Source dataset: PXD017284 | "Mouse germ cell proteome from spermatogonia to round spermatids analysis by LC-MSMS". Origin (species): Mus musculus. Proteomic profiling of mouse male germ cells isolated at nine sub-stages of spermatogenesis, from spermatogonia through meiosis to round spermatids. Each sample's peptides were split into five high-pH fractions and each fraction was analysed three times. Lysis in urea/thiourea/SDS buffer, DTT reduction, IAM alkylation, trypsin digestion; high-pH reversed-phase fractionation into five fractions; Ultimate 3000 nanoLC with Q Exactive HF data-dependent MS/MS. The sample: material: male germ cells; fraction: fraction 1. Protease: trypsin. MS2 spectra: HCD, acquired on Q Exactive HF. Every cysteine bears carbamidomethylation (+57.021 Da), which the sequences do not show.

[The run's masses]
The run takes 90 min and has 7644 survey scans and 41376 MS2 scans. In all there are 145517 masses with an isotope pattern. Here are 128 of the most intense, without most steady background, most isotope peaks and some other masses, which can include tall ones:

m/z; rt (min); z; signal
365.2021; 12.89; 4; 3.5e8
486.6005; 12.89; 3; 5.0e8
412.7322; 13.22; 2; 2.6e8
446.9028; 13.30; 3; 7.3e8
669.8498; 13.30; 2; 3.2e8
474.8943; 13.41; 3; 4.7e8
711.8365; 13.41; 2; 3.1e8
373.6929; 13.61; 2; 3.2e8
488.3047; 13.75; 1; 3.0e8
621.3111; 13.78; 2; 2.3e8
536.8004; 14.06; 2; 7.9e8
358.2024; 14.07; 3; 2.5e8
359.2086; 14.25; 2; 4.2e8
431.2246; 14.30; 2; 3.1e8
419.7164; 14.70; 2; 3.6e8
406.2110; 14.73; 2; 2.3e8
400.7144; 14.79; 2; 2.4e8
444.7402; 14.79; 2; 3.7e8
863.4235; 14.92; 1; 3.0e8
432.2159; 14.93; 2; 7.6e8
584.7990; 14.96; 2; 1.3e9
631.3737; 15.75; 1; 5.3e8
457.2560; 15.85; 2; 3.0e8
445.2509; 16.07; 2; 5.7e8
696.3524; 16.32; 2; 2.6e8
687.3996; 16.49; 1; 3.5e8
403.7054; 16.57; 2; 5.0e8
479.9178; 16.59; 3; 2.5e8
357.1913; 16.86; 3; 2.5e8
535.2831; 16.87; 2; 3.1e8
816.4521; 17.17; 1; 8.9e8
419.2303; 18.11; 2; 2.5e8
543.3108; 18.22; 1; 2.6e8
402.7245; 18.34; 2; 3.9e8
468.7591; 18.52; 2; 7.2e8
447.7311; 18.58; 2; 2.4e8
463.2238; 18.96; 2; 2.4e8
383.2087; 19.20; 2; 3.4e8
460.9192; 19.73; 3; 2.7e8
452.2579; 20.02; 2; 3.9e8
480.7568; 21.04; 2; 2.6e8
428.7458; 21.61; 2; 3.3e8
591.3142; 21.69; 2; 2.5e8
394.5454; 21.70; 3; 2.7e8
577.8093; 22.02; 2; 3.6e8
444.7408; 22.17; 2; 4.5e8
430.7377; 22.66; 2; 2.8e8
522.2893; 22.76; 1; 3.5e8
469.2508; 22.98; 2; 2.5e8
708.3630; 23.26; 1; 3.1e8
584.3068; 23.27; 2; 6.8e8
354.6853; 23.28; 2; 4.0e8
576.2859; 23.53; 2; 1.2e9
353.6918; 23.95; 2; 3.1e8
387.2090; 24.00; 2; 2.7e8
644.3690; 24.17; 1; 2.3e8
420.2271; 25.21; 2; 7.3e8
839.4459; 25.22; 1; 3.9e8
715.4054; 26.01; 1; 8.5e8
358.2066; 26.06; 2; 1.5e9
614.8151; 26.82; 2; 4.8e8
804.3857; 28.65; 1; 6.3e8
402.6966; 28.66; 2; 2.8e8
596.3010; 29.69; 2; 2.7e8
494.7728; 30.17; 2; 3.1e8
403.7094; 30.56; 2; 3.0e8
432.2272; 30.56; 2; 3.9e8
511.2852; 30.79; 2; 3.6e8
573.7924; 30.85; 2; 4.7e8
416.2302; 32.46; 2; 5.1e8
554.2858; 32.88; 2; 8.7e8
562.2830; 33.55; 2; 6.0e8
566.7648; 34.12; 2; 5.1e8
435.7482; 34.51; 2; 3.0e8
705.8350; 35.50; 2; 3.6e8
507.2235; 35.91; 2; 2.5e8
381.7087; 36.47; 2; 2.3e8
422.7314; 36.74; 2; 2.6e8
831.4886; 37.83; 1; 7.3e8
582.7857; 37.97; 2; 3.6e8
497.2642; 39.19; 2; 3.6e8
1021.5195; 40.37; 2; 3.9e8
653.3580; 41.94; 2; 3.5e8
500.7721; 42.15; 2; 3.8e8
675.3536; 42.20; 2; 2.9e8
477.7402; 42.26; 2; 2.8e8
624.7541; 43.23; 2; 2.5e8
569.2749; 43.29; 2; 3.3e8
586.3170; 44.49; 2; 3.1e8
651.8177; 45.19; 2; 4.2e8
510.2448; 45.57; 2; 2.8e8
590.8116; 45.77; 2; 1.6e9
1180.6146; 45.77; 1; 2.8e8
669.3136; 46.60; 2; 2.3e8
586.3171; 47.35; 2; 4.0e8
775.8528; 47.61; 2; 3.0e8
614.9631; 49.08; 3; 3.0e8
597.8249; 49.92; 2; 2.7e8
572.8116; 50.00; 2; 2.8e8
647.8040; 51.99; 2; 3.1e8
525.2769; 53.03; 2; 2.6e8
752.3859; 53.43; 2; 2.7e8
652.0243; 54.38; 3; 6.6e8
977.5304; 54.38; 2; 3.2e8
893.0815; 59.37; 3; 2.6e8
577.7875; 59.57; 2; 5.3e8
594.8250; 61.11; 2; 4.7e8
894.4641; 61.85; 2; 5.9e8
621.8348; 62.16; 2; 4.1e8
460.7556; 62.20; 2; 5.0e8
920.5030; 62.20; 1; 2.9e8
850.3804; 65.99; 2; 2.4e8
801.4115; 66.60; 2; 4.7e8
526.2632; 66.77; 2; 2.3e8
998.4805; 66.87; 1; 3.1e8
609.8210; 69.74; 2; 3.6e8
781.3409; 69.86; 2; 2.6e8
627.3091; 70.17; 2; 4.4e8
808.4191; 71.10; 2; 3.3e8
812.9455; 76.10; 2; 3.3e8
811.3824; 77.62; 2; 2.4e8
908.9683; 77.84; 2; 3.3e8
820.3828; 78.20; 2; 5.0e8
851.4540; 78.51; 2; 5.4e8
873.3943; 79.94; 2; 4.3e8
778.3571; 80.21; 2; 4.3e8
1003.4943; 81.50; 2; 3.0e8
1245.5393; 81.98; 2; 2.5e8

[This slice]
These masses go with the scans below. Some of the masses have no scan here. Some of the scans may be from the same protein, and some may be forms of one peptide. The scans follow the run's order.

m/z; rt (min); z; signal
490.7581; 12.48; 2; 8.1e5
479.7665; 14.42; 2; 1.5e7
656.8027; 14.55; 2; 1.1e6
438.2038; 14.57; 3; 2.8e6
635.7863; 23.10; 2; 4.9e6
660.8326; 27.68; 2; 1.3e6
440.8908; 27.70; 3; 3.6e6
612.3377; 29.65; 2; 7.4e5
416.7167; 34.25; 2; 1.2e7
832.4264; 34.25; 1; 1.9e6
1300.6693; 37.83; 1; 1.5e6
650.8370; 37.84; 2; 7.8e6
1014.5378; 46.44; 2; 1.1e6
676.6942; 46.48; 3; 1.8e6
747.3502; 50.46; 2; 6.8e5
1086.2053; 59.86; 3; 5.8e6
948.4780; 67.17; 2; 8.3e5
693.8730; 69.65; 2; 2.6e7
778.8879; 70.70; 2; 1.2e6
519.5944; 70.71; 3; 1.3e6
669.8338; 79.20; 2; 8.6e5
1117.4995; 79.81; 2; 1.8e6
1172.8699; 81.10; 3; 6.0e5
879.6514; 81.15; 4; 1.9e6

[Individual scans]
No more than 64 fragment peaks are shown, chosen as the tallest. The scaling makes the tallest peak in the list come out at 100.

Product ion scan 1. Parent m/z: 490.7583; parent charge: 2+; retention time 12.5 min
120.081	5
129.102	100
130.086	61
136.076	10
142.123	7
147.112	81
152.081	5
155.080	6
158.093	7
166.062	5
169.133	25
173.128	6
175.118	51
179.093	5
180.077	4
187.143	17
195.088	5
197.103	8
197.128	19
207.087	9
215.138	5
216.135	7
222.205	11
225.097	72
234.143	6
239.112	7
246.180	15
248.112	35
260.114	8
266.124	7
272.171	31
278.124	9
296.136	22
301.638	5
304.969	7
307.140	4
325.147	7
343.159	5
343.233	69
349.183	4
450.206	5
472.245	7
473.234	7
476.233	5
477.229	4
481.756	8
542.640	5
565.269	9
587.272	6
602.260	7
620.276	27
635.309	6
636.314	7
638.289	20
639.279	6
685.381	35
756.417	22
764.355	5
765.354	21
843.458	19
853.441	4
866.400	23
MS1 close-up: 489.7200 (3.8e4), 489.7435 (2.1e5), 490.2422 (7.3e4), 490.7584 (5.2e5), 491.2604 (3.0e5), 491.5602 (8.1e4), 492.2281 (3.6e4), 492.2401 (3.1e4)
Sequence: HSAPGSTPVK (very strong)
From: DNA polymerase epsilon catalytic subunit A (Pole, Q9WVF7)
Fragment matches:
120.081	5	n/a
129.102	100	y1-H2O
130.086	61	y1-NH3
136.076	10	n/a
142.123	7	n/a
147.112	81	y1
152.081	5	n/a
155.080	6	internal-PG
158.093	7	n/a
166.062	5	n/a
169.133	25	internal-PV-CO
173.128	6	n/a
175.118	51	n/a
179.093	5	n/a
180.077	4	n/a
187.143	17	n/a
195.088	5	n/a
197.103	8	a2
197.128	19	internal-PV
207.087	9	b2-H2O
215.138	5	n/a
216.135	7	n/a
222.205	11	n/a
225.097	72	b2
234.143	6	n/a
239.112	7	n/a
246.180	15	y2
248.112	35	n/a
260.114	8	n/a
266.124	7	n/a
272.171	31	n/a
278.124	9	b3-H2O
296.136	22	b3
301.638	5	n/a
304.969	7	n/a
307.140	4	n/a
325.147	7	n/a
343.159	5	internal-PGST
343.233	69	y3
349.183	4	n/a
450.206	5	b5
472.245	7	n/a
473.234	7	n/a
476.233	5	n/a
477.229	4	n/a
481.756	8	prec-H2O^2+
542.640	5	n/a
565.269	9	n/a
587.272	6	n/a
602.260	7	n/a
620.276	27	b7-H2O
635.309	6	n/a
636.314	7	n/a
638.289	20	b7
639.279	6	n/a
685.381	35	y7
756.417	22	y8
764.355	5	n/a
765.354	21	n/a
843.458	19	y9
853.441	4	n/a
866.400	23	n/a

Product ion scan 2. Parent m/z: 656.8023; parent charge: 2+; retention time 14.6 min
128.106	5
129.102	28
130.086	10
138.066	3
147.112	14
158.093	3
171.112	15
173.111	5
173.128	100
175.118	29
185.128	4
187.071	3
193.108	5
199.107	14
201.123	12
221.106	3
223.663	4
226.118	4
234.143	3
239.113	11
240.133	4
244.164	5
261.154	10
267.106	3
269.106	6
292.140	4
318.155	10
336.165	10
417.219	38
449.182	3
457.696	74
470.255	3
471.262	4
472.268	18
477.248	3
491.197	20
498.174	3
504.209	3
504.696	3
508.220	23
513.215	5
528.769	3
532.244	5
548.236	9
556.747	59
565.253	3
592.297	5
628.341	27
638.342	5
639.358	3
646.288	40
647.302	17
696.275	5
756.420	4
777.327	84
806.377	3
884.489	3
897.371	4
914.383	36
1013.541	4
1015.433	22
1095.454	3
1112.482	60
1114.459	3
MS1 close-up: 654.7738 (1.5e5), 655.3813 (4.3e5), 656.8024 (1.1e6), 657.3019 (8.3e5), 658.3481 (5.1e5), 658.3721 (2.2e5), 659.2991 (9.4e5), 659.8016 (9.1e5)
Sequence: TVPTHMNDQNR (very strong)
From: Alpha-1,2-mannosyltransferase ALG9 (Alg9, Q8VDI9)
Fragment matches:
128.106	5	n/a
129.102	28	n/a
130.086	10	n/a
138.066	3	n/a
147.112	14	n/a
158.093	3	y1-NH3
171.112	15	internal-PT-CO
173.111	5	n/a
173.128	100	a2
175.118	29	y1
185.128	4	n/a
187.071	3	n/a
193.108	5	n/a
199.107	14	internal-PT
201.123	12	b2
221.106	3	n/a
223.663	4	n/a
226.118	4	n/a
234.143	3	n/a
239.113	11	internal-TH
240.133	4	n/a
244.164	5	n/a
261.154	10	n/a
267.106	3	n/a
269.106	6	internal-HM
292.140	4	n/a
318.155	10	internal-PTH-H2O
336.165	10	internal-PTH
417.219	38	y3
449.182	3	y7-NH3^2+
457.696	74	y7^2+
470.255	3	n/a
471.262	4	n/a
472.268	18	n/a
477.248	3	n/a
491.197	20	n/a
498.174	3	internal-HMND
504.209	3	b9-NH3^2+
504.696	3	n/a
508.220	23	y8^2+
513.215	5	n/a
528.769	3	n/a
532.244	5	y4
548.236	9	y9-NH3^2+
556.747	59	y9^2+
565.253	3	n/a
592.297	5	n/a
628.341	27	n/a
638.342	5	n/a
639.358	3	n/a
646.288	40	y5
647.302	17	n/a
696.275	5	internal-PTHMND
756.420	4	n/a
777.327	84	y6
806.377	3	n/a
884.489	3	n/a
897.371	4	n/a
914.383	36	y7
1013.541	4	n/a
1015.433	22	y8
1095.454	3	y9-NH3
1112.482	60	y9
1114.459	3	n/a

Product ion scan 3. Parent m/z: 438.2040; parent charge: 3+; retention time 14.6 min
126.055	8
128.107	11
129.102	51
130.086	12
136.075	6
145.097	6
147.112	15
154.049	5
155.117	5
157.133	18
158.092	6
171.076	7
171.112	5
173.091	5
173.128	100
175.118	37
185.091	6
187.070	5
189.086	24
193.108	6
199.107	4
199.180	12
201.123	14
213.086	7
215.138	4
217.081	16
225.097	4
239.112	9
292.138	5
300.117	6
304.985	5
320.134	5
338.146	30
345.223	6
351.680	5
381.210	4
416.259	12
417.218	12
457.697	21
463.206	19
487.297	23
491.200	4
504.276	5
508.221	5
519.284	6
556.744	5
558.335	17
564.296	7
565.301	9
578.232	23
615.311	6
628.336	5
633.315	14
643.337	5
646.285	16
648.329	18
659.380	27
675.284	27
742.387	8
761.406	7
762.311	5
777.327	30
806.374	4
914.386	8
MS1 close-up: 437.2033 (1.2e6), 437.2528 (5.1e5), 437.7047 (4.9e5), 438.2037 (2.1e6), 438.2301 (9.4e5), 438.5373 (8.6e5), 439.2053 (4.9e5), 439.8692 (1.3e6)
Same neutral mass as scan 2, at another charge and at about the same time. Recurring here: scan 2's y1, y3, y5, y6, y7, y7^2+, y8^2+ and y9^2+.
Sequence: TVPTHMNDQNR (very strong)
From: Alpha-1,2-mannosyltransferase ALG9 (Alg9, Q8VDI9)
Fragment matches:
126.055	8	n/a
128.107	11	n/a
129.102	51	n/a
130.086	12	n/a
136.075	6	n/a
145.097	6	n/a
147.112	15	n/a
154.049	5	n/a
155.117	5	n/a
157.133	18	n/a
158.092	6	y1-NH3
171.076	7	n/a
171.112	5	n/a
173.091	5	n/a
173.128	100	a2
175.118	37	y1
185.091	6	n/a
187.070	5	n/a
189.086	24	n/a
193.108	6	n/a
199.107	4	n/a
199.180	12	n/a
201.123	14	b2
213.086	7	n/a
215.138	4	n/a
217.081	16	n/a
225.097	4	n/a
239.112	9	n/a
292.138	5	n/a
300.117	6	n/a
304.985	5	n/a
320.134	5	n/a
338.146	30	n/a
345.223	6	n/a
351.680	5	n/a
381.210	4	b4-H2O
416.259	12	n/a
417.218	12	y3
457.697	21	y7^2+
463.206	19	n/a
487.297	23	n/a
491.200	4	n/a
504.276	5	n/a
508.221	5	y8^2+
519.284	6	n/a
556.744	5	y9^2+
558.335	17	n/a
564.296	7	n/a
565.301	9	n/a
578.232	23	n/a
615.311	6	n/a
628.336	5	n/a
633.315	14	n/a
643.337	5	n/a
646.285	16	y5
648.329	18	n/a
659.380	27	n/a
675.284	27	n/a
742.387	8	n/a
761.406	7	n/a
762.311	5	n/a
777.327	30	y6
806.374	4	n/a
914.386	8	y7

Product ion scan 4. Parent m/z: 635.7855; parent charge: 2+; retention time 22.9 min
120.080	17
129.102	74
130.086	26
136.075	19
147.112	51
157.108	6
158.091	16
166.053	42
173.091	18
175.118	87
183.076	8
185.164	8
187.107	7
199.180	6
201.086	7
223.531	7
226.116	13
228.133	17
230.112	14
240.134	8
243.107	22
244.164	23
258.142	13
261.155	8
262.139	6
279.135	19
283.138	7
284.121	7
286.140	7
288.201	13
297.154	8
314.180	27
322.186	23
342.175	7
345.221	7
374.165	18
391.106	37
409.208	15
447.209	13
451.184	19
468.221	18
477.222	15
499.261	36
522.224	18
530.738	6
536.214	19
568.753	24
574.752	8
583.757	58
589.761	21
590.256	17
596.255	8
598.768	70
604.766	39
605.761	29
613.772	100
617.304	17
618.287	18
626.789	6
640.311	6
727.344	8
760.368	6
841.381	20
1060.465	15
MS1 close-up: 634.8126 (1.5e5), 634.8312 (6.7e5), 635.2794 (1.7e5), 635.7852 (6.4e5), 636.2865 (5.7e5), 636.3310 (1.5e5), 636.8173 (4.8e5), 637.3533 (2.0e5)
Sequence: EATQNSSQFMK (strong)
From: TAF6-like RNA polymerase II p300/CBP-associated factor-associated factor 65 kDa subunit 6L (Taf6l, Q8R2K4)
Fragment matches:
120.080	17	F immonium
129.102	74	y1-H2O
130.086	26	y1-NH3
136.075	19	n/a
147.112	51	y1
157.108	6	n/a
158.091	16	n/a
166.053	42	n/a
173.091	18	a2
175.118	87	n/a
183.076	8	b2-H2O
185.164	8	n/a
187.107	7	n/a
199.180	6	n/a
201.086	7	b2
223.531	7	n/a
226.116	13	n/a
228.133	17	n/a
230.112	14	n/a
240.134	8	n/a
243.107	22	n/a
244.164	23	n/a
258.142	13	n/a
261.155	8	n/a
262.139	6	n/a
279.135	19	n/a
283.138	7	n/a
284.121	7	b3-H2O
286.140	7	n/a
288.201	13	n/a
297.154	8	n/a
314.180	27	n/a
322.186	23	n/a
342.175	7	n/a
345.221	7	n/a
374.165	18	n/a
391.106	37	n/a
409.208	15	n/a
447.209	13	n/a
451.184	19	n/a
468.221	18	n/a
477.222	15	n/a
499.261	36	n/a
522.224	18	n/a
530.738	6	n/a
536.214	19	n/a
568.753	24	n/a
574.752	8	n/a
583.757	58	n/a
589.761	21	n/a
590.256	17	n/a
596.255	8	n/a
598.768	70	n/a
604.766	39	n/a
605.761	29	n/a
613.772	100	n/a
617.304	17	n/a
618.287	18	n/a
626.789	6	prec-H2O^2+
640.311	6	y5
727.344	8	y6
760.368	6	n/a
841.381	20	y7
1060.465	15	n/a

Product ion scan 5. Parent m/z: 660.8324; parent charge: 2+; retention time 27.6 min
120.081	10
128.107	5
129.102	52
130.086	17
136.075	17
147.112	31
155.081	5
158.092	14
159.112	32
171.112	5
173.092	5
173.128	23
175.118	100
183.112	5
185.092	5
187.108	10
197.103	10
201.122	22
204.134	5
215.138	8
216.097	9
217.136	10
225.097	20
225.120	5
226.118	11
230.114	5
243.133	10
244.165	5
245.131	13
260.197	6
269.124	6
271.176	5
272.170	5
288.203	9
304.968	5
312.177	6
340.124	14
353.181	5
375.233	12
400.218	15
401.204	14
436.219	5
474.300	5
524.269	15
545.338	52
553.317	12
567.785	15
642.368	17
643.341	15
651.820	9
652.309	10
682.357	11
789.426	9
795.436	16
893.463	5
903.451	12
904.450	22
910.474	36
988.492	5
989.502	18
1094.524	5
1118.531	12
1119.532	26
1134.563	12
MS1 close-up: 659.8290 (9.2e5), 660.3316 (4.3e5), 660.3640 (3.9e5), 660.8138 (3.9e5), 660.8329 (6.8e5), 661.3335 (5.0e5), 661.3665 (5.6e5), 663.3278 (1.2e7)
Sequence: SVSHDLEQLHR (very strong)
From: TAF6-like RNA polymerase II p300/CBP-associated factor-associated factor 65 kDa subunit 6L (Taf6l, Q8R2K4)
Fragment matches:
120.081	10	n/a
128.107	5	n/a
129.102	52	n/a
130.086	17	n/a
136.075	17	n/a
147.112	31	n/a
155.081	5	n/a
158.092	14	y1-NH3
159.112	32	a2
171.112	5	n/a
173.092	5	n/a
173.128	23	n/a
175.118	100	y1
183.112	5	n/a
185.092	5	n/a
187.108	10	b2
197.103	10	n/a
201.122	22	n/a
204.134	5	n/a
215.138	8	n/a
216.097	9	n/a
217.136	10	n/a
225.097	20	n/a
225.120	5	n/a
226.118	11	n/a
230.114	5	n/a
243.133	10	n/a
244.165	5	n/a
245.131	13	n/a
260.197	6	n/a
269.124	6	n/a
271.176	5	n/a
272.170	5	n/a
288.203	9	n/a
304.968	5	n/a
312.177	6	y2
340.124	14	internal-SHD
353.181	5	n/a
375.233	12	n/a
400.218	15	n/a
401.204	14	n/a
436.219	5	n/a
474.300	5	n/a
524.269	15	y8^2+
545.338	52	n/a
553.317	12	y4
567.785	15	y9^2+
642.368	17	n/a
643.341	15	n/a
651.820	9	prec-H2O^2+
652.309	10	n/a
682.357	11	y5
789.426	9	n/a
795.436	16	y6
893.463	5	n/a
903.451	12	n/a
904.450	22	n/a
910.474	36	y7
988.492	5	n/a
989.502	18	n/a
1094.524	5	n/a
1118.531	12	n/a
1119.532	26	n/a
1134.563	12	y9

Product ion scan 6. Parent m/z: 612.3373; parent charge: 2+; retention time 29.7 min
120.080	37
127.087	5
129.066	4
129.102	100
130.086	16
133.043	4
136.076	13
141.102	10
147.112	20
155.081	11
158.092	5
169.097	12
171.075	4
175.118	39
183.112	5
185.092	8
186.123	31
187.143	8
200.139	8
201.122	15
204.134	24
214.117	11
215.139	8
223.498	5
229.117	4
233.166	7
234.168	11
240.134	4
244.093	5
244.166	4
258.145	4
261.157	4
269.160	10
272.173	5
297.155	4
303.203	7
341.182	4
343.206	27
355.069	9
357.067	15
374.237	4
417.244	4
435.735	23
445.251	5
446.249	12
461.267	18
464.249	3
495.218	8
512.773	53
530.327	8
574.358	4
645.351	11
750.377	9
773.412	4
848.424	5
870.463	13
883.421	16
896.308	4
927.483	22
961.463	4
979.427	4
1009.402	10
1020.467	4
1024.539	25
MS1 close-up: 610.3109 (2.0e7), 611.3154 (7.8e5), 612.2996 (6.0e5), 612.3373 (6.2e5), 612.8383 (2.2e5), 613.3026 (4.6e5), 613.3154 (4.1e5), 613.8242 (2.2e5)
Sequence: AKPGPQDIIER (very strong)
From: Ribosome biogenesis protein NOP53 (Nop53, Q8BK35)
Fragment matches:
120.080	37	n/a
127.087	5	n/a
129.066	4	n/a
129.102	100	n/a
130.086	16	n/a
133.043	4	n/a
136.076	13	n/a
141.102	10	n/a
147.112	20	n/a
155.081	11	n/a
158.092	5	y1-NH3
169.097	12	n/a
171.075	4	n/a
175.118	39	y1
183.112	5	b2-NH3
185.092	8	n/a
186.123	31	n/a
187.143	8	n/a
200.139	8	b2
201.122	15	n/a
204.134	24	n/a
214.117	11	n/a
215.139	8	n/a
223.498	5	n/a
229.117	4	n/a
233.166	7	n/a
234.168	11	n/a
240.134	4	n/a
244.093	5	n/a
244.166	4	n/a
258.145	4	n/a
261.157	4	n/a
269.160	10	n/a
272.173	5	n/a
297.155	4	n/a
303.203	7	n/a
341.182	4	n/a
343.206	27	n/a
355.069	9	n/a
357.067	15	n/a
374.237	4	n/a
417.244	4	y3
435.735	23	y7^2+
445.251	5	n/a
446.249	12	n/a
461.267	18	n/a
464.249	3	y8^2+
495.218	8	internal-PGPQD
512.773	53	y9^2+
530.327	8	y4
574.358	4	n/a
645.351	11	y5
750.377	9	n/a
773.412	4	y6
848.424	5	n/a
870.463	13	y7
883.421	16	n/a
896.308	4	n/a
927.483	22	y8
961.463	4	n/a
979.427	4	n/a
1009.402	10	n/a
1020.467	4	n/a
1024.539	25	y9

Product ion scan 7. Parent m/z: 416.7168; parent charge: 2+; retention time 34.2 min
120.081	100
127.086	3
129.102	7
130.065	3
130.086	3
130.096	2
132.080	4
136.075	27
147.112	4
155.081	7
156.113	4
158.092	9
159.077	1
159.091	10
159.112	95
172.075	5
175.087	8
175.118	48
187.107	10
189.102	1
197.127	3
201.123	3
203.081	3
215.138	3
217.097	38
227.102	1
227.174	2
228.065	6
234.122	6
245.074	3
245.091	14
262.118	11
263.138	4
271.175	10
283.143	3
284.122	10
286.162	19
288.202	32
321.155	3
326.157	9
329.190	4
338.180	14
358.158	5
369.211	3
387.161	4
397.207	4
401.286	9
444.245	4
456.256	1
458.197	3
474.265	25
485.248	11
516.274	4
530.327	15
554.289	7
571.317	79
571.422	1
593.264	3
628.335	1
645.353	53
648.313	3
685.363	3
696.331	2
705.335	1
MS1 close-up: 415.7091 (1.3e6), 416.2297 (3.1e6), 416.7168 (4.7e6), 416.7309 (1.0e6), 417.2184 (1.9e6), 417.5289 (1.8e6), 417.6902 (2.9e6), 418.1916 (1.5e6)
Sequence: FNPGELR (very strong)
From: Transcription elongation regulator 1 (Tcerg1, Q8CGF7)
Fragment matches:
120.081	100	F immonium
127.086	3	internal-PG-CO
129.102	7	n/a
130.065	3	n/a
130.086	3	n/a
130.096	2	n/a
132.080	4	n/a
136.075	27	n/a
147.112	4	n/a
155.081	7	internal-PG
156.113	4	n/a
158.092	9	y1-NH3
159.077	1	n/a
159.091	10	n/a
159.112	95	n/a
172.075	5	n/a
175.087	8	n/a
175.118	48	y1
187.107	10	n/a
189.102	1	n/a
197.127	3	n/a
201.123	3	n/a
203.081	3	n/a
215.138	3	n/a
217.097	38	n/a
227.102	1	n/a
227.174	2	n/a
228.065	6	n/a
234.122	6	a2
245.074	3	n/a
245.091	14	b2-NH3
262.118	11	b2
263.138	4	n/a
271.175	10	y2-NH3
283.143	3	n/a
284.122	10	internal-PGE
286.162	19	y5^2+
288.202	32	y2
321.155	3	n/a
326.157	9	n/a
329.190	4	n/a
338.180	14	n/a
358.158	5	n/a
369.211	3	n/a
387.161	4	n/a
397.207	4	internal-PGEL
401.286	9	n/a
444.245	4	n/a
456.256	1	y4-H2O
458.197	3	n/a
474.265	25	y4
485.248	11	n/a
516.274	4	n/a
530.327	15	n/a
554.289	7	y5-NH3
571.317	79	y5
571.422	1	n/a
593.264	3	n/a
628.335	1	n/a
645.353	53	n/a
648.313	3	n/a
685.363	3	y6
696.331	2	n/a
705.335	1	n/a

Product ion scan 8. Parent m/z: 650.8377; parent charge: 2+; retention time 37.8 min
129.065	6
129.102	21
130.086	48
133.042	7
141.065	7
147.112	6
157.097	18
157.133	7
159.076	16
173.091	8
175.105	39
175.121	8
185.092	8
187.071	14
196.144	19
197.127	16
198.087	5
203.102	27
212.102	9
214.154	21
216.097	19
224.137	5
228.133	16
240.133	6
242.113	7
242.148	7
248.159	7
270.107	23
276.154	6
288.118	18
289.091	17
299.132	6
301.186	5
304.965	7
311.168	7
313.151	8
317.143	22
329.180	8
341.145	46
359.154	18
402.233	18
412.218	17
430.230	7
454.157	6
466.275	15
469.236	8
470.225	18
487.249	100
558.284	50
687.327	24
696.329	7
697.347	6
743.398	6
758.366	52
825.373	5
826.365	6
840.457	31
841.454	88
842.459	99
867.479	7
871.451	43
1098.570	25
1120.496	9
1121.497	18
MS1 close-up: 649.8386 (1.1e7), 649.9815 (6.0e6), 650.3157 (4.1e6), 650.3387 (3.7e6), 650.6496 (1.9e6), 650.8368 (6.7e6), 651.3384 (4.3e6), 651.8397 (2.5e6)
Sequence: TTGGLLAEAPNEK (very strong)
From: Ribosome biogenesis protein NOP53 (Nop53, Q8BK35)
Fragment matches:
129.065	6	n/a
129.102	21	y1-H2O
130.086	48	y1-NH3
133.042	7	n/a
141.065	7	internal-TG-H2O
147.112	6	y1
157.097	18	n/a
157.133	7	n/a
159.076	16	internal-TG
173.091	8	n/a
175.105	39	a2
175.121	8	n/a
185.092	8	b2-H2O
187.071	14	n/a
196.144	19	n/a
197.127	16	n/a
198.087	5	internal-TGG-H2O
203.102	27	b2
212.102	9	internal-PN
214.154	21	n/a
216.097	19	internal-TGG
224.137	5	n/a
228.133	16	internal-GGL
240.133	6	n/a
242.113	7	b3-H2O
242.148	7	n/a
248.159	7	n/a
270.107	23	n/a
276.154	6	y2
288.118	18	n/a
289.091	17	n/a
299.132	6	b4-H2O
301.186	5	n/a
304.965	7	n/a
311.168	7	n/a
313.151	8	n/a
317.143	22	b4
329.180	8	internal-TGGL
341.145	46	internal-PNE
359.154	18	n/a
402.233	18	a5
412.218	17	b5-H2O
430.230	7	b5
454.157	6	n/a
466.275	15	n/a
469.236	8	y4-H2O
470.225	18	y4-NH3
487.249	100	y4
558.284	50	y5
687.327	24	y6
696.329	7	n/a
697.347	6	n/a
743.398	6	b8
758.366	52	y7
825.373	5	n/a
826.365	6	n/a
840.457	31	n/a
841.454	88	n/a
842.459	99	n/a
867.479	7	n/a
871.451	43	y8
1098.570	25	y11
1120.496	9	n/a
1121.497	18	n/a
Probably co-isolated: QLLCGAAIGTHEDDKYR/3 at m/z 649.65, with b2 242.148, y3 466.275, y5 696.329, y6 825.373, y9 1120.496

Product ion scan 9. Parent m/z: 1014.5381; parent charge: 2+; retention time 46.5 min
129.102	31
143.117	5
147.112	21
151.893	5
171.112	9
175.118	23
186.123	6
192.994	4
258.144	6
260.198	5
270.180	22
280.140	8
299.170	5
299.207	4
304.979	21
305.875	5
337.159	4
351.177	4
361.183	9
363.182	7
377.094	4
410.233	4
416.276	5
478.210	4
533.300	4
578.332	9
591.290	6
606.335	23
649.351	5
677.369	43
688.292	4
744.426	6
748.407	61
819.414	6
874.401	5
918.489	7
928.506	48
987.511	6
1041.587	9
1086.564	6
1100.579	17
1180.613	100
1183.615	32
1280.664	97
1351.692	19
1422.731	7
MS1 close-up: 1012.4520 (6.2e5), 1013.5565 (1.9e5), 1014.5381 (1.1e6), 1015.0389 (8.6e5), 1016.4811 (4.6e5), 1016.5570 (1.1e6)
Sequence: AVVAQHAAPPPGIVEIDSEK (very strong)
From: AT-rich interactive domain-containing protein 2 (Arid2, E9Q7E2)
Fragment matches:
129.102	31	y1-H2O
143.117	5	a2
147.112	21	y1
151.893	5	n/a
171.112	9	b2
175.118	23	n/a
186.123	6	n/a
192.994	4	n/a
258.144	6	y2-H2O
260.198	5	n/a
270.180	22	b3
280.140	8	internal-HAA
299.170	5	internal-VAQ
299.207	4	n/a
304.979	21	n/a
305.875	5	n/a
337.159	4	internal-AQH
351.177	4	n/a
361.183	9	n/a
363.182	7	y3
377.094	4	n/a
410.233	4	n/a
416.276	5	n/a
478.210	4	y4
533.300	4	n/a
578.332	9	n/a
591.290	6	y5
606.335	23	b6
649.351	5	n/a
677.369	43	b7
688.292	4	n/a
744.426	6	n/a
748.407	61	b8
819.414	6	y7
874.401	5	n/a
918.489	7	n/a
928.506	48	n/a
987.511	6	n/a
1041.587	9	n/a
1086.564	6	y10
1100.579	17	n/a
1180.613	100	n/a
1183.615	32	y11
1280.664	97	y12
1351.692	19	y13
1422.731	7	y14

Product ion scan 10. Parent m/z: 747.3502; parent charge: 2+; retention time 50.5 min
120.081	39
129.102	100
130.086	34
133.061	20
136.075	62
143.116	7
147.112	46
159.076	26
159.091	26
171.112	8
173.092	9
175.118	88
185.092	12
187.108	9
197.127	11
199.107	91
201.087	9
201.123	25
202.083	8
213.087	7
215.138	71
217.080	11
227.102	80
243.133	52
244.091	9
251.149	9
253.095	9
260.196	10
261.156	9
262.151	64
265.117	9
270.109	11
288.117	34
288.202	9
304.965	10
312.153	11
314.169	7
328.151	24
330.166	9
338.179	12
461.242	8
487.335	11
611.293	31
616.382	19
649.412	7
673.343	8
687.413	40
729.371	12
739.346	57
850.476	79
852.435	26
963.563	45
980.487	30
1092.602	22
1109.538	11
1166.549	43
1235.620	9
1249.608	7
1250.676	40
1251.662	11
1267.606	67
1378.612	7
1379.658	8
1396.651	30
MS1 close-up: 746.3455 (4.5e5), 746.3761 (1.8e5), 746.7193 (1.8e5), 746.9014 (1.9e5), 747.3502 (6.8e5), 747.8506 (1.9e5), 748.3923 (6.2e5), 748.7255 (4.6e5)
Sequence: PETGEQIQSWYR (very strong)
From: Dipeptidyl peptidase 3 (Dpp3, Q99KK7)
Fragment matches:
120.081	39	n/a
129.102	100	n/a
130.086	34	n/a
133.061	20	n/a
136.075	62	Y immonium
143.116	7	n/a
147.112	46	n/a
159.076	26	internal-TG
159.091	26	W immonium
171.112	8	n/a
173.092	9	n/a
175.118	88	y1
185.092	12	n/a
187.108	9	n/a
197.127	11	n/a
199.107	91	a2
201.087	9	n/a
201.123	25	n/a
202.083	8	n/a
213.087	7	n/a
215.138	71	n/a
217.080	11	n/a
227.102	80	b2
243.133	52	n/a
244.091	9	n/a
251.149	9	n/a
253.095	9	n/a
260.196	10	n/a
261.156	9	n/a
262.151	64	n/a
265.117	9	n/a
270.109	11	internal-ETG-H2O
288.117	34	internal-ETG
288.202	9	n/a
304.965	10	n/a
312.153	11	n/a
314.169	7	n/a
328.151	24	b3
330.166	9	n/a
338.179	12	y2
461.242	8	n/a
487.335	11	n/a
611.293	31	y4
616.382	19	n/a
649.412	7	n/a
673.343	8	n/a
687.413	40	n/a
729.371	12	n/a
739.346	57	y5
850.476	79	n/a
852.435	26	y6
963.563	45	n/a
980.487	30	y7
1092.602	22	n/a
1109.538	11	y8
1166.549	43	y9
1235.620	9	n/a
1249.608	7	y10-H2O
1250.676	40	n/a
1251.662	11	n/a
1267.606	67	y10
1378.612	7	y11-H2O
1379.658	8	n/a
1396.651	30	y11

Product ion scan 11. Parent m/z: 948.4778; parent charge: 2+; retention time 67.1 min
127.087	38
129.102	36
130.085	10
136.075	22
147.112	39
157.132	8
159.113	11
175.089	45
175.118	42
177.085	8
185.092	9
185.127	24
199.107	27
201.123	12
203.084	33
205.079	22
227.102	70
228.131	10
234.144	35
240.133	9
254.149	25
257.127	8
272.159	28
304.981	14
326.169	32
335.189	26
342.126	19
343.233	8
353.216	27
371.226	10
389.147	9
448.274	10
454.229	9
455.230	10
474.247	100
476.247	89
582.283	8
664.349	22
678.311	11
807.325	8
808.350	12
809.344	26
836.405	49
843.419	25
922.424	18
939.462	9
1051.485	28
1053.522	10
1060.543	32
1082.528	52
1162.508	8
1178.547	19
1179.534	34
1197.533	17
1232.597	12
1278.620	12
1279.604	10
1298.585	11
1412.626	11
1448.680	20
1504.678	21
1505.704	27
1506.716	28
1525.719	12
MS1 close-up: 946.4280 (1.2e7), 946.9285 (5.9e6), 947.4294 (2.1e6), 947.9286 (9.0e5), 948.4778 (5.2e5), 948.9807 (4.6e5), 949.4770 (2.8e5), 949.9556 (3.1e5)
Sequence: LASVLNTDPALDSELTSK with a sodium ion in place of a proton (+21.982 Da) (unlocalised) (strong)
From: Dipeptidyl peptidase 3 (Dpp3, Q99KK7)
Fragment matches:
127.087	38	n/a
129.102	36	y1-H2O
130.085	10	y1-NH3
136.075	22	n/a
147.112	39	y1
157.132	8	a2
159.113	11	n/a
175.089	45	n/a
175.118	42	n/a
177.085	8	n/a
185.092	9	n/a
185.127	24	b2
199.107	27	n/a
201.123	12	n/a
203.084	33	n/a
205.079	22	n/a
227.102	70	n/a
228.131	10	n/a
234.144	35	y2
240.133	9	n/a
254.149	25	b3-H2O
257.127	8	n/a
272.159	28	b3
304.981	14	n/a
326.169	32	n/a
335.189	26	y3
342.126	19	n/a
343.233	8	a4
353.216	27	b4-H2O
371.226	10	b4
389.147	9	n/a
448.274	10	y4
454.229	9	n/a
455.230	10	n/a
474.247	100	n/a
476.247	89	n/a
582.283	8	n/a
664.349	22	y6
678.311	11	n/a
807.325	8	n/a
808.350	12	n/a
809.344	26	n/a
836.405	49	b8
843.419	25	n/a
922.424	18	n/a
939.462	9	prec-H2O^2+
1051.485	28	n/a
1053.522	10	n/a
1060.543	32	y10
1082.528	52	n/a
1162.508	8	n/a
1178.547	19	n/a
1179.534	34	y11-H2O
1197.533	17	n/a
1232.597	12	b12
1278.620	12	n/a
1279.604	10	n/a
1298.585	11	y12
1412.626	11	y13
1448.680	20	b14
1504.678	21	n/a
1505.704	27	n/a
1506.716	28	n/a
1525.719	12	y14

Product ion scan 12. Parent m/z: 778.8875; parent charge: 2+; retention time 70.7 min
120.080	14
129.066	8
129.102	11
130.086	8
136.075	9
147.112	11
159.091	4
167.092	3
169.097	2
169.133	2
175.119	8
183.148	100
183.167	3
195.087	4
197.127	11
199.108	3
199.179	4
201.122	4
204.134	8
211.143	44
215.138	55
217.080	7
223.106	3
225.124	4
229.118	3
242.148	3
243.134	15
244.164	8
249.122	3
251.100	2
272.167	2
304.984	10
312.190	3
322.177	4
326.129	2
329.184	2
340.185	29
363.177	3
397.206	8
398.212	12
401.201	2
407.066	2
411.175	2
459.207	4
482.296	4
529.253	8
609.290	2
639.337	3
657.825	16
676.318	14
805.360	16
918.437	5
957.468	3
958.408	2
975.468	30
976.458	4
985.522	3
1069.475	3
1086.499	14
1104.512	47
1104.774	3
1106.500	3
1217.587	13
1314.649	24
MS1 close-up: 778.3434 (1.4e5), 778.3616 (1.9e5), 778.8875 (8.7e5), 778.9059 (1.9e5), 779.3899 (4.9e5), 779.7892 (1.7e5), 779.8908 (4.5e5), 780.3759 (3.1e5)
Sequence: EIPIEGLEFMGHGK (very strong)
From: TP53-regulated inhibitor of apoptosis 1 (Triap1, Q9D8Z2)
Fragment matches:
120.080	14	F immonium
129.066	8	n/a
129.102	11	y1-H2O
130.086	8	y1-NH3
136.075	9	n/a
147.112	11	y1
159.091	4	n/a
167.092	3	internal-GH-CO
169.097	2	n/a
169.133	2	n/a
175.119	8	n/a
183.148	100	internal-IP-CO
183.167	3	n/a
195.087	4	internal-GH
197.127	11	n/a
199.108	3	n/a
199.179	4	n/a
201.122	4	n/a
204.134	8	y2
211.143	44	internal-IP
215.138	55	a2
217.080	7	n/a
223.106	3	n/a
225.124	4	b2-H2O
229.118	3	n/a
242.148	3	n/a
243.134	15	b2
244.164	8	n/a
249.122	3	n/a
251.100	2	n/a
272.167	2	n/a
304.984	10	n/a
312.190	3	a3
322.177	4	b3-H2O
326.129	2	internal-MGH
329.184	2	n/a
340.185	29	b3
363.177	3	n/a
397.206	8	internal-PIEG
398.212	12	y4
401.201	2	n/a
407.066	2	n/a
411.175	2	n/a
459.207	4	n/a
482.296	4	n/a
529.253	8	y5
609.290	2	n/a
639.337	3	b6
657.825	16	y12^2+
676.318	14	y6
805.360	16	y7
918.437	5	y8
957.468	3	y9-H2O
958.408	2	n/a
975.468	30	y9
976.458	4	n/a
985.522	3	n/a
1069.475	3	n/a
1086.499	14	y10-H2O
1104.512	47	y10
1104.774	3	n/a
1106.500	3	n/a
1217.587	13	y11
1314.649	24	y12

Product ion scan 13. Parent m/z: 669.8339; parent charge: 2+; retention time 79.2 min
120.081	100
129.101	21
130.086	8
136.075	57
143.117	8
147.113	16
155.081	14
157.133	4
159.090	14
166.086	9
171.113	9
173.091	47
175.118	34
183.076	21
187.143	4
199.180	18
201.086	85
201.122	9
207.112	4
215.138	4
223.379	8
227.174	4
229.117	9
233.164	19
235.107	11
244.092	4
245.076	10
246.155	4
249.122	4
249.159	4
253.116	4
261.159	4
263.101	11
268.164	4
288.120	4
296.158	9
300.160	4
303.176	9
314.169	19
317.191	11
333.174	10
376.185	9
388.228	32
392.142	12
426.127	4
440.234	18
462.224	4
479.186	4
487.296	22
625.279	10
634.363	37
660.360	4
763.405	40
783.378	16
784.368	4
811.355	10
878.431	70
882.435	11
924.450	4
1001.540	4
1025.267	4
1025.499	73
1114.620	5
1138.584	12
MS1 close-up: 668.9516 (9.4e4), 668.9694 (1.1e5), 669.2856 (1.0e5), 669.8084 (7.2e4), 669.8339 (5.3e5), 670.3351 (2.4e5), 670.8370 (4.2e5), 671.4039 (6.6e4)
Sequence: EALFN[+0.9840]EFVAAAR (very strong)
From: Transcription elongation regulator 1 (Tcerg1, Q8CGF7)
Fragment matches:
120.081	100	F immonium
129.101	21	n/a
130.086	8	n/a
136.075	57	n/a
143.117	8	internal-VA-CO
147.113	16	n/a
155.081	14	n/a
157.133	4	n/a
159.090	14	n/a
166.086	9	n/a
171.113	9	internal-VA
173.091	47	a2
175.118	34	y1
183.076	21	b2-H2O
187.143	4	n/a
199.180	18	n/a
201.086	85	b2
201.122	9	n/a
207.112	4	n/a
215.138	4	n/a
223.379	8	n/a
227.174	4	n/a
229.117	9	n/a
233.164	19	internal-LF-CO
235.107	11	internal-FN[+0.9840]-CO
244.092	4	n/a
245.076	10	internal-N[+0.9840]E
246.155	4	y2
249.122	4	n/a
249.159	4	n/a
253.116	4	n/a
261.159	4	internal-LF
263.101	11	internal-FN[+0.9840]
268.164	4	n/a
288.120	4	n/a
296.158	9	b3-H2O
300.160	4	n/a
303.176	9	n/a
314.169	19	b3
317.191	11	y3
333.174	10	n/a
376.185	9	internal-LFN[+0.9840]
388.228	32	y4
392.142	12	internal-FN[+0.9840]E
426.127	4	n/a
440.234	18	n/a
462.224	4	n/a
479.186	4	n/a
487.296	22	y5
625.279	10	n/a
634.363	37	y6
660.360	4	n/a
763.405	40	y7
783.378	16	n/a
784.368	4	n/a
811.355	10	n/a
878.431	70	y8
882.435	11	n/a
924.450	4	n/a
1001.540	4	n/a
1025.267	4	n/a
1025.499	73	y9
1114.620	5	n/a
1138.584	12	y10

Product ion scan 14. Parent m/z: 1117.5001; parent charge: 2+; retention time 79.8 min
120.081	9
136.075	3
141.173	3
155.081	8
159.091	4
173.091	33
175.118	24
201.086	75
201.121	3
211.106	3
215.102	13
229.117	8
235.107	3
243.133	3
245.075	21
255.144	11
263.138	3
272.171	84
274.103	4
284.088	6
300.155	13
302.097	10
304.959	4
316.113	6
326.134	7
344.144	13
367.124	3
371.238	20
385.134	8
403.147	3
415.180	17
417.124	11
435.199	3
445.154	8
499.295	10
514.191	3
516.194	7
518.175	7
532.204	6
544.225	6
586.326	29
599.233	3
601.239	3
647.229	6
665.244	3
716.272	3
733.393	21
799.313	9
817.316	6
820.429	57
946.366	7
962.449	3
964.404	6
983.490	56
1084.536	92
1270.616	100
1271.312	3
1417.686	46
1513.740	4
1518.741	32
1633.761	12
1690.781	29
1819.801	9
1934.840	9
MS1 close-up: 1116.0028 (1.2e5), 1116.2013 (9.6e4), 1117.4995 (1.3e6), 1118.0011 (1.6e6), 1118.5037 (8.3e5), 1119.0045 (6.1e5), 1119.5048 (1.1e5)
Sequence: AEVDEGDTFWTYSFSQVPR (very strong)
From: Telomerase Cajal body protein 1 (Wrap53, Q8VC51)
Fragment matches:
120.081	9	F immonium
136.075	3	Y immonium
141.173	3	n/a
155.081	8	n/a
159.091	4	W immonium
173.091	33	a2
175.118	24	y1
201.086	75	b2
201.121	3	internal-EV-CO
211.106	3	internal-EV-H2O
215.102	13	internal-VD
229.117	8	internal-EV
235.107	3	internal-SF
243.133	3	n/a
245.075	21	internal-DE
255.144	11	y2-NH3
263.138	3	n/a
272.171	84	y2
274.103	4	internal-GDT
284.088	6	internal-DEG-H2O
300.155	13	b3
302.097	10	internal-DEG
304.959	4	n/a
316.113	6	n/a
326.134	7	internal-EVD-H2O
344.144	13	internal-EVD
367.124	3	n/a
371.238	20	y3
385.134	8	n/a
403.147	3	internal-EGDT
415.180	17	b4
417.124	11	internal-DEGD
435.199	3	internal-TFW
445.154	8	n/a
499.295	10	y4
514.191	3	n/a
516.194	7	n/a
518.175	7	n/a
532.204	6	n/a
544.225	6	b5
586.326	29	y5
599.233	3	n/a
601.239	3	b6
647.229	6	n/a
665.244	3	n/a
716.272	3	b7
733.393	21	y6
799.313	9	b8-H2O
817.316	6	b8
820.429	57	y7
946.366	7	b9-H2O
962.449	3	n/a
964.404	6	n/a
983.490	56	y8
1084.536	92	y9
1270.616	100	y10
1271.312	3	n/a
1417.686	46	y11
1513.740	4	n/a
1518.741	32	y12
1633.761	12	y13
1690.781	29	y14
1819.801	9	y15
1934.840	9	y16

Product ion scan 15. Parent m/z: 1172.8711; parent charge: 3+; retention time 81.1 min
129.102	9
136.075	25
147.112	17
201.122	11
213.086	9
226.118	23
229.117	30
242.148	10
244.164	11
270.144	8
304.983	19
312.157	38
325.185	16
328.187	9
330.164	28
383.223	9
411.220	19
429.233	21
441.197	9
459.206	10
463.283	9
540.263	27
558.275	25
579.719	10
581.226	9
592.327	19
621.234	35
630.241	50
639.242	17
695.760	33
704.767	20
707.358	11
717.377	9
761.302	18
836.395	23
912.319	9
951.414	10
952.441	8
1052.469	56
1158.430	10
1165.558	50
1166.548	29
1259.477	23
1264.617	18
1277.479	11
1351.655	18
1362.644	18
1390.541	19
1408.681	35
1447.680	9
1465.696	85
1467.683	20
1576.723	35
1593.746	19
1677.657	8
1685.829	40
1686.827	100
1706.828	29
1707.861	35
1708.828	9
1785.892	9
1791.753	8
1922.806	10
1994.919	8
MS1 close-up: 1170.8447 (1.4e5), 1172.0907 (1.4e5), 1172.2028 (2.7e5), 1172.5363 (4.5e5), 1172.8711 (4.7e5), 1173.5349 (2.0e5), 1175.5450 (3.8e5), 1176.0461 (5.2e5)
Sequence: EQDHASDEYTTMLSSILQGGSVITDEDETSKK with an M+2 precursor (very strong)
From: DNA polymerase epsilon catalytic subunit A (Pole, Q9WVF7)
Fragment matches:
129.102	9	y1-H2O
136.075	25	Y immonium
147.112	17	y1
201.122	11	internal-LS
213.086	9	n/a
226.118	23	n/a
229.117	30	n/a
242.148	10	internal-LQ
244.164	11	n/a
270.144	8	n/a
304.983	19	n/a
312.157	38	n/a
325.185	16	n/a
328.187	9	n/a
330.164	28	internal-ITD
383.223	9	n/a
411.220	19	n/a
429.233	21	internal-VITD
441.197	9	n/a
459.206	10	internal-ITDE
463.283	9	y4
540.263	27	n/a
558.275	25	n/a
579.719	10	b10-H2O^2+
581.226	9	b5
592.327	19	y5
621.234	35	n/a
630.241	50	b11-H2O^2+
639.242	17	b11^2+
695.760	33	b12-H2O^2+
704.767	20	b12^2+
707.358	11	y6
717.377	9	n/a
761.302	18	b13^2+
836.395	23	y7
912.319	9	b8
951.414	10	y8
952.441	8	n/a
1052.469	56	y9
1158.430	10	b10-H2O
1165.558	50	y10
1166.548	29	n/a
1259.477	23	b11-H2O
1264.617	18	y11
1277.479	11	b11
1351.655	18	y12
1362.644	18	n/a
1390.541	19	n/a
1408.681	35	y13
1447.680	9	y14-H2O
1465.696	85	y14
1467.683	20	y27^2+
1576.723	35	y15-NH3
1593.746	19	y15
1677.657	8	b15-H2O
1685.829	40	n/a
1686.827	100	n/a
1706.828	29	y16
1707.861	35	n/a
1708.828	9	n/a
1785.892	9	n/a
1791.753	8	b16-NH3
1922.806	10	n/a
1994.919	8	n/a

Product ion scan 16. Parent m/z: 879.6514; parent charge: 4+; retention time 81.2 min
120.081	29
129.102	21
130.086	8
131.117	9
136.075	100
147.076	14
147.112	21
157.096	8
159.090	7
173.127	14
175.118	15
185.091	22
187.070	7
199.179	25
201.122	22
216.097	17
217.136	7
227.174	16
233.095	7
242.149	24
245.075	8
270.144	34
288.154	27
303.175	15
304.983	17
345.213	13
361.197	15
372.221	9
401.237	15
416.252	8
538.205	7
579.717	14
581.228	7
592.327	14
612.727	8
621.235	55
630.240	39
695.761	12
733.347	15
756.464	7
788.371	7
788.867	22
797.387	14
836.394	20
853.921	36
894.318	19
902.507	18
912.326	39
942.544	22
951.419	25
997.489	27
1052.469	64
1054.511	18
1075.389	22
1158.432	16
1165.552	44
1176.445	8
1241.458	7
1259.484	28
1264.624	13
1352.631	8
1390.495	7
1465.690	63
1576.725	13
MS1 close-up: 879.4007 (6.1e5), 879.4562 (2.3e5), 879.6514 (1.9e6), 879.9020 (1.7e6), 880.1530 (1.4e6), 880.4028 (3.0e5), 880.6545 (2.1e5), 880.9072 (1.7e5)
Sequence: EQDHASDEYTTMLSSILQGGSVITDEDETSKK with an M+1 precursor (strong)
From: DNA polymerase epsilon catalytic subunit A (Pole, Q9WVF7)
Fragment matches:
120.081	29	n/a
129.102	21	y1-H2O
130.086	8	y1-NH3
131.117	9	n/a
136.075	100	Y immonium
147.076	14	n/a
147.112	21	y1
157.096	8	n/a
159.090	7	n/a
173.127	14	internal-LS-CO
175.118	15	n/a
185.091	22	n/a
187.070	7	n/a
199.179	25	internal-IL-CO
201.122	22	internal-LS
216.097	17	n/a
217.136	7	n/a
227.174	16	internal-IL
233.095	7	internal-TM
242.149	24	internal-LQ
245.075	8	internal-DE
270.144	34	n/a
288.154	27	y5-NH3^2+
303.175	15	n/a
304.983	17	n/a
345.213	13	y3-NH3
361.197	15	n/a
372.221	9	n/a
401.237	15	internal-LSSI
416.252	8	n/a
538.205	7	b9^2+
579.717	14	b10-H2O^2+
581.228	7	b5
592.327	14	y5
612.727	8	n/a
621.235	55	n/a
630.240	39	b11-H2O^2+
695.761	12	b12-H2O^2+
733.347	15	y14^2+
756.464	7	n/a
788.371	7	y15-H2O^2+
788.867	22	y15-NH3^2+
797.387	14	y15^2+
836.394	20	y7
853.921	36	y16^2+
894.318	19	b8-H2O
902.507	18	n/a
912.326	39	b8
942.544	22	n/a
951.419	25	y8
997.489	27	y19^2+
1052.469	64	y9
1054.511	18	n/a
1075.389	22	b9
1158.432	16	b10-H2O
1165.552	44	y10
1176.445	8	b10
1241.458	7	n/a
1259.484	28	b11-H2O
1264.624	13	y11
1352.631	8	n/a
1390.495	7	b12-H2O
1465.690	63	y14
1576.725	13	y15-NH3

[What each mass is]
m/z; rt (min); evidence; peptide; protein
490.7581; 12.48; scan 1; HSAPGSTPVK; Pole
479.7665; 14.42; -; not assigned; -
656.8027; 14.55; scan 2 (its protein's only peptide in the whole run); TVPTHMNDQNR; Alg9 (rests on one peptide)
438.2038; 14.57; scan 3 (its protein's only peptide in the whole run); TVPTHMNDQNR; Alg9 (rests on one peptide)
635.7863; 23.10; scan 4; EATQNSSQFMK; Taf6l
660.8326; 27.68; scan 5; SVSHDLEQLHR; Taf6l
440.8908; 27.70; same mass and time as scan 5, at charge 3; SVSHDLEQLHR; Taf6l
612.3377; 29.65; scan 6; AKPGPQDIIER; Nop53
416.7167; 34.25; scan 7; FNPGELR; Tcerg1
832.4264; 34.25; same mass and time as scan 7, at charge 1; FNPGELR; Tcerg1
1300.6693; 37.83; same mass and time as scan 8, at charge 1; TTGGLLAEAPNEK; Nop53
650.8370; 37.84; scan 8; TTGGLLAEAPNEK; Nop53
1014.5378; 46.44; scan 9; AVVAQHAAPPPGIVEIDSEK; Arid2
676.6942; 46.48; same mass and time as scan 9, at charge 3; AVVAQHAAPPPGIVEIDSEK; Arid2
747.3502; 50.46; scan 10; PETGEQIQSWYR; Dpp3
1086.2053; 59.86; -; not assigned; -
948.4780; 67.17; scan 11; LASVLNTDPALDSELTSK and a sodium ion in place of a proton (+21.982 Da), position not fixed by the fragments; Dpp3
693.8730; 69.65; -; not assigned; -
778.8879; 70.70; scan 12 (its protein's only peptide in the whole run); EIPIEGLEFMGHGK; Triap1 (rests on one peptide)
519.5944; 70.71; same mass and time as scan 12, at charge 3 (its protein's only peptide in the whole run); EIPIEGLEFMGHGK; Triap1 (rests on one peptide)
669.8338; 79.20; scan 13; EALFN[+0.9840]EFVAAAR; Tcerg1
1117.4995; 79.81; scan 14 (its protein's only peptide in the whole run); AEVDEGDTFWTYSFSQVPR; Wrap53 (rests on one peptide)
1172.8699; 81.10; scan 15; EQDHASDEYTTMLSSILQGGSVITDEDETSKK with an M+2 precursor; Pole
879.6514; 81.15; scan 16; EQDHASDEYTTMLSSILQGGSVITDEDETSKK with an M+1 precursor; Pole

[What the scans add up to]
- Scans 1, 15 and 16: 2 peptides of DNA polymerase epsilon catalytic subunit A (Pole, Q9WVF7). These scans cover residues 179-210 and 2014-2023 of its 2283 residues.
- Scans 4 and 5: 2 peptides of TAF6-like RNA polymerase II p300/CBP-associated factor-associated factor 65 kDa subunit 6L (Taf6l, Q8R2K4). These scans cover residues 46-56 and 205-215 of its 616 residues.
- Scans 6 and 8: 2 peptides of Ribosome biogenesis protein NOP53 (Nop53, Q8BK35). These scans cover residues 73-85 and 180-190 of its 484 residues.
- Scans 7 and 13: 2 peptides of Transcription elongation regulator 1 (Tcerg1, Q8CGF7). These scans cover residues 14-20 and 772-783 of its 1100 residues.
- Scans 10 and 11: 2 peptides of Dipeptidyl peptidase 3 (Dpp3, Q99KK7). These scans cover residues 216-233 and 479-490 of its 738 residues.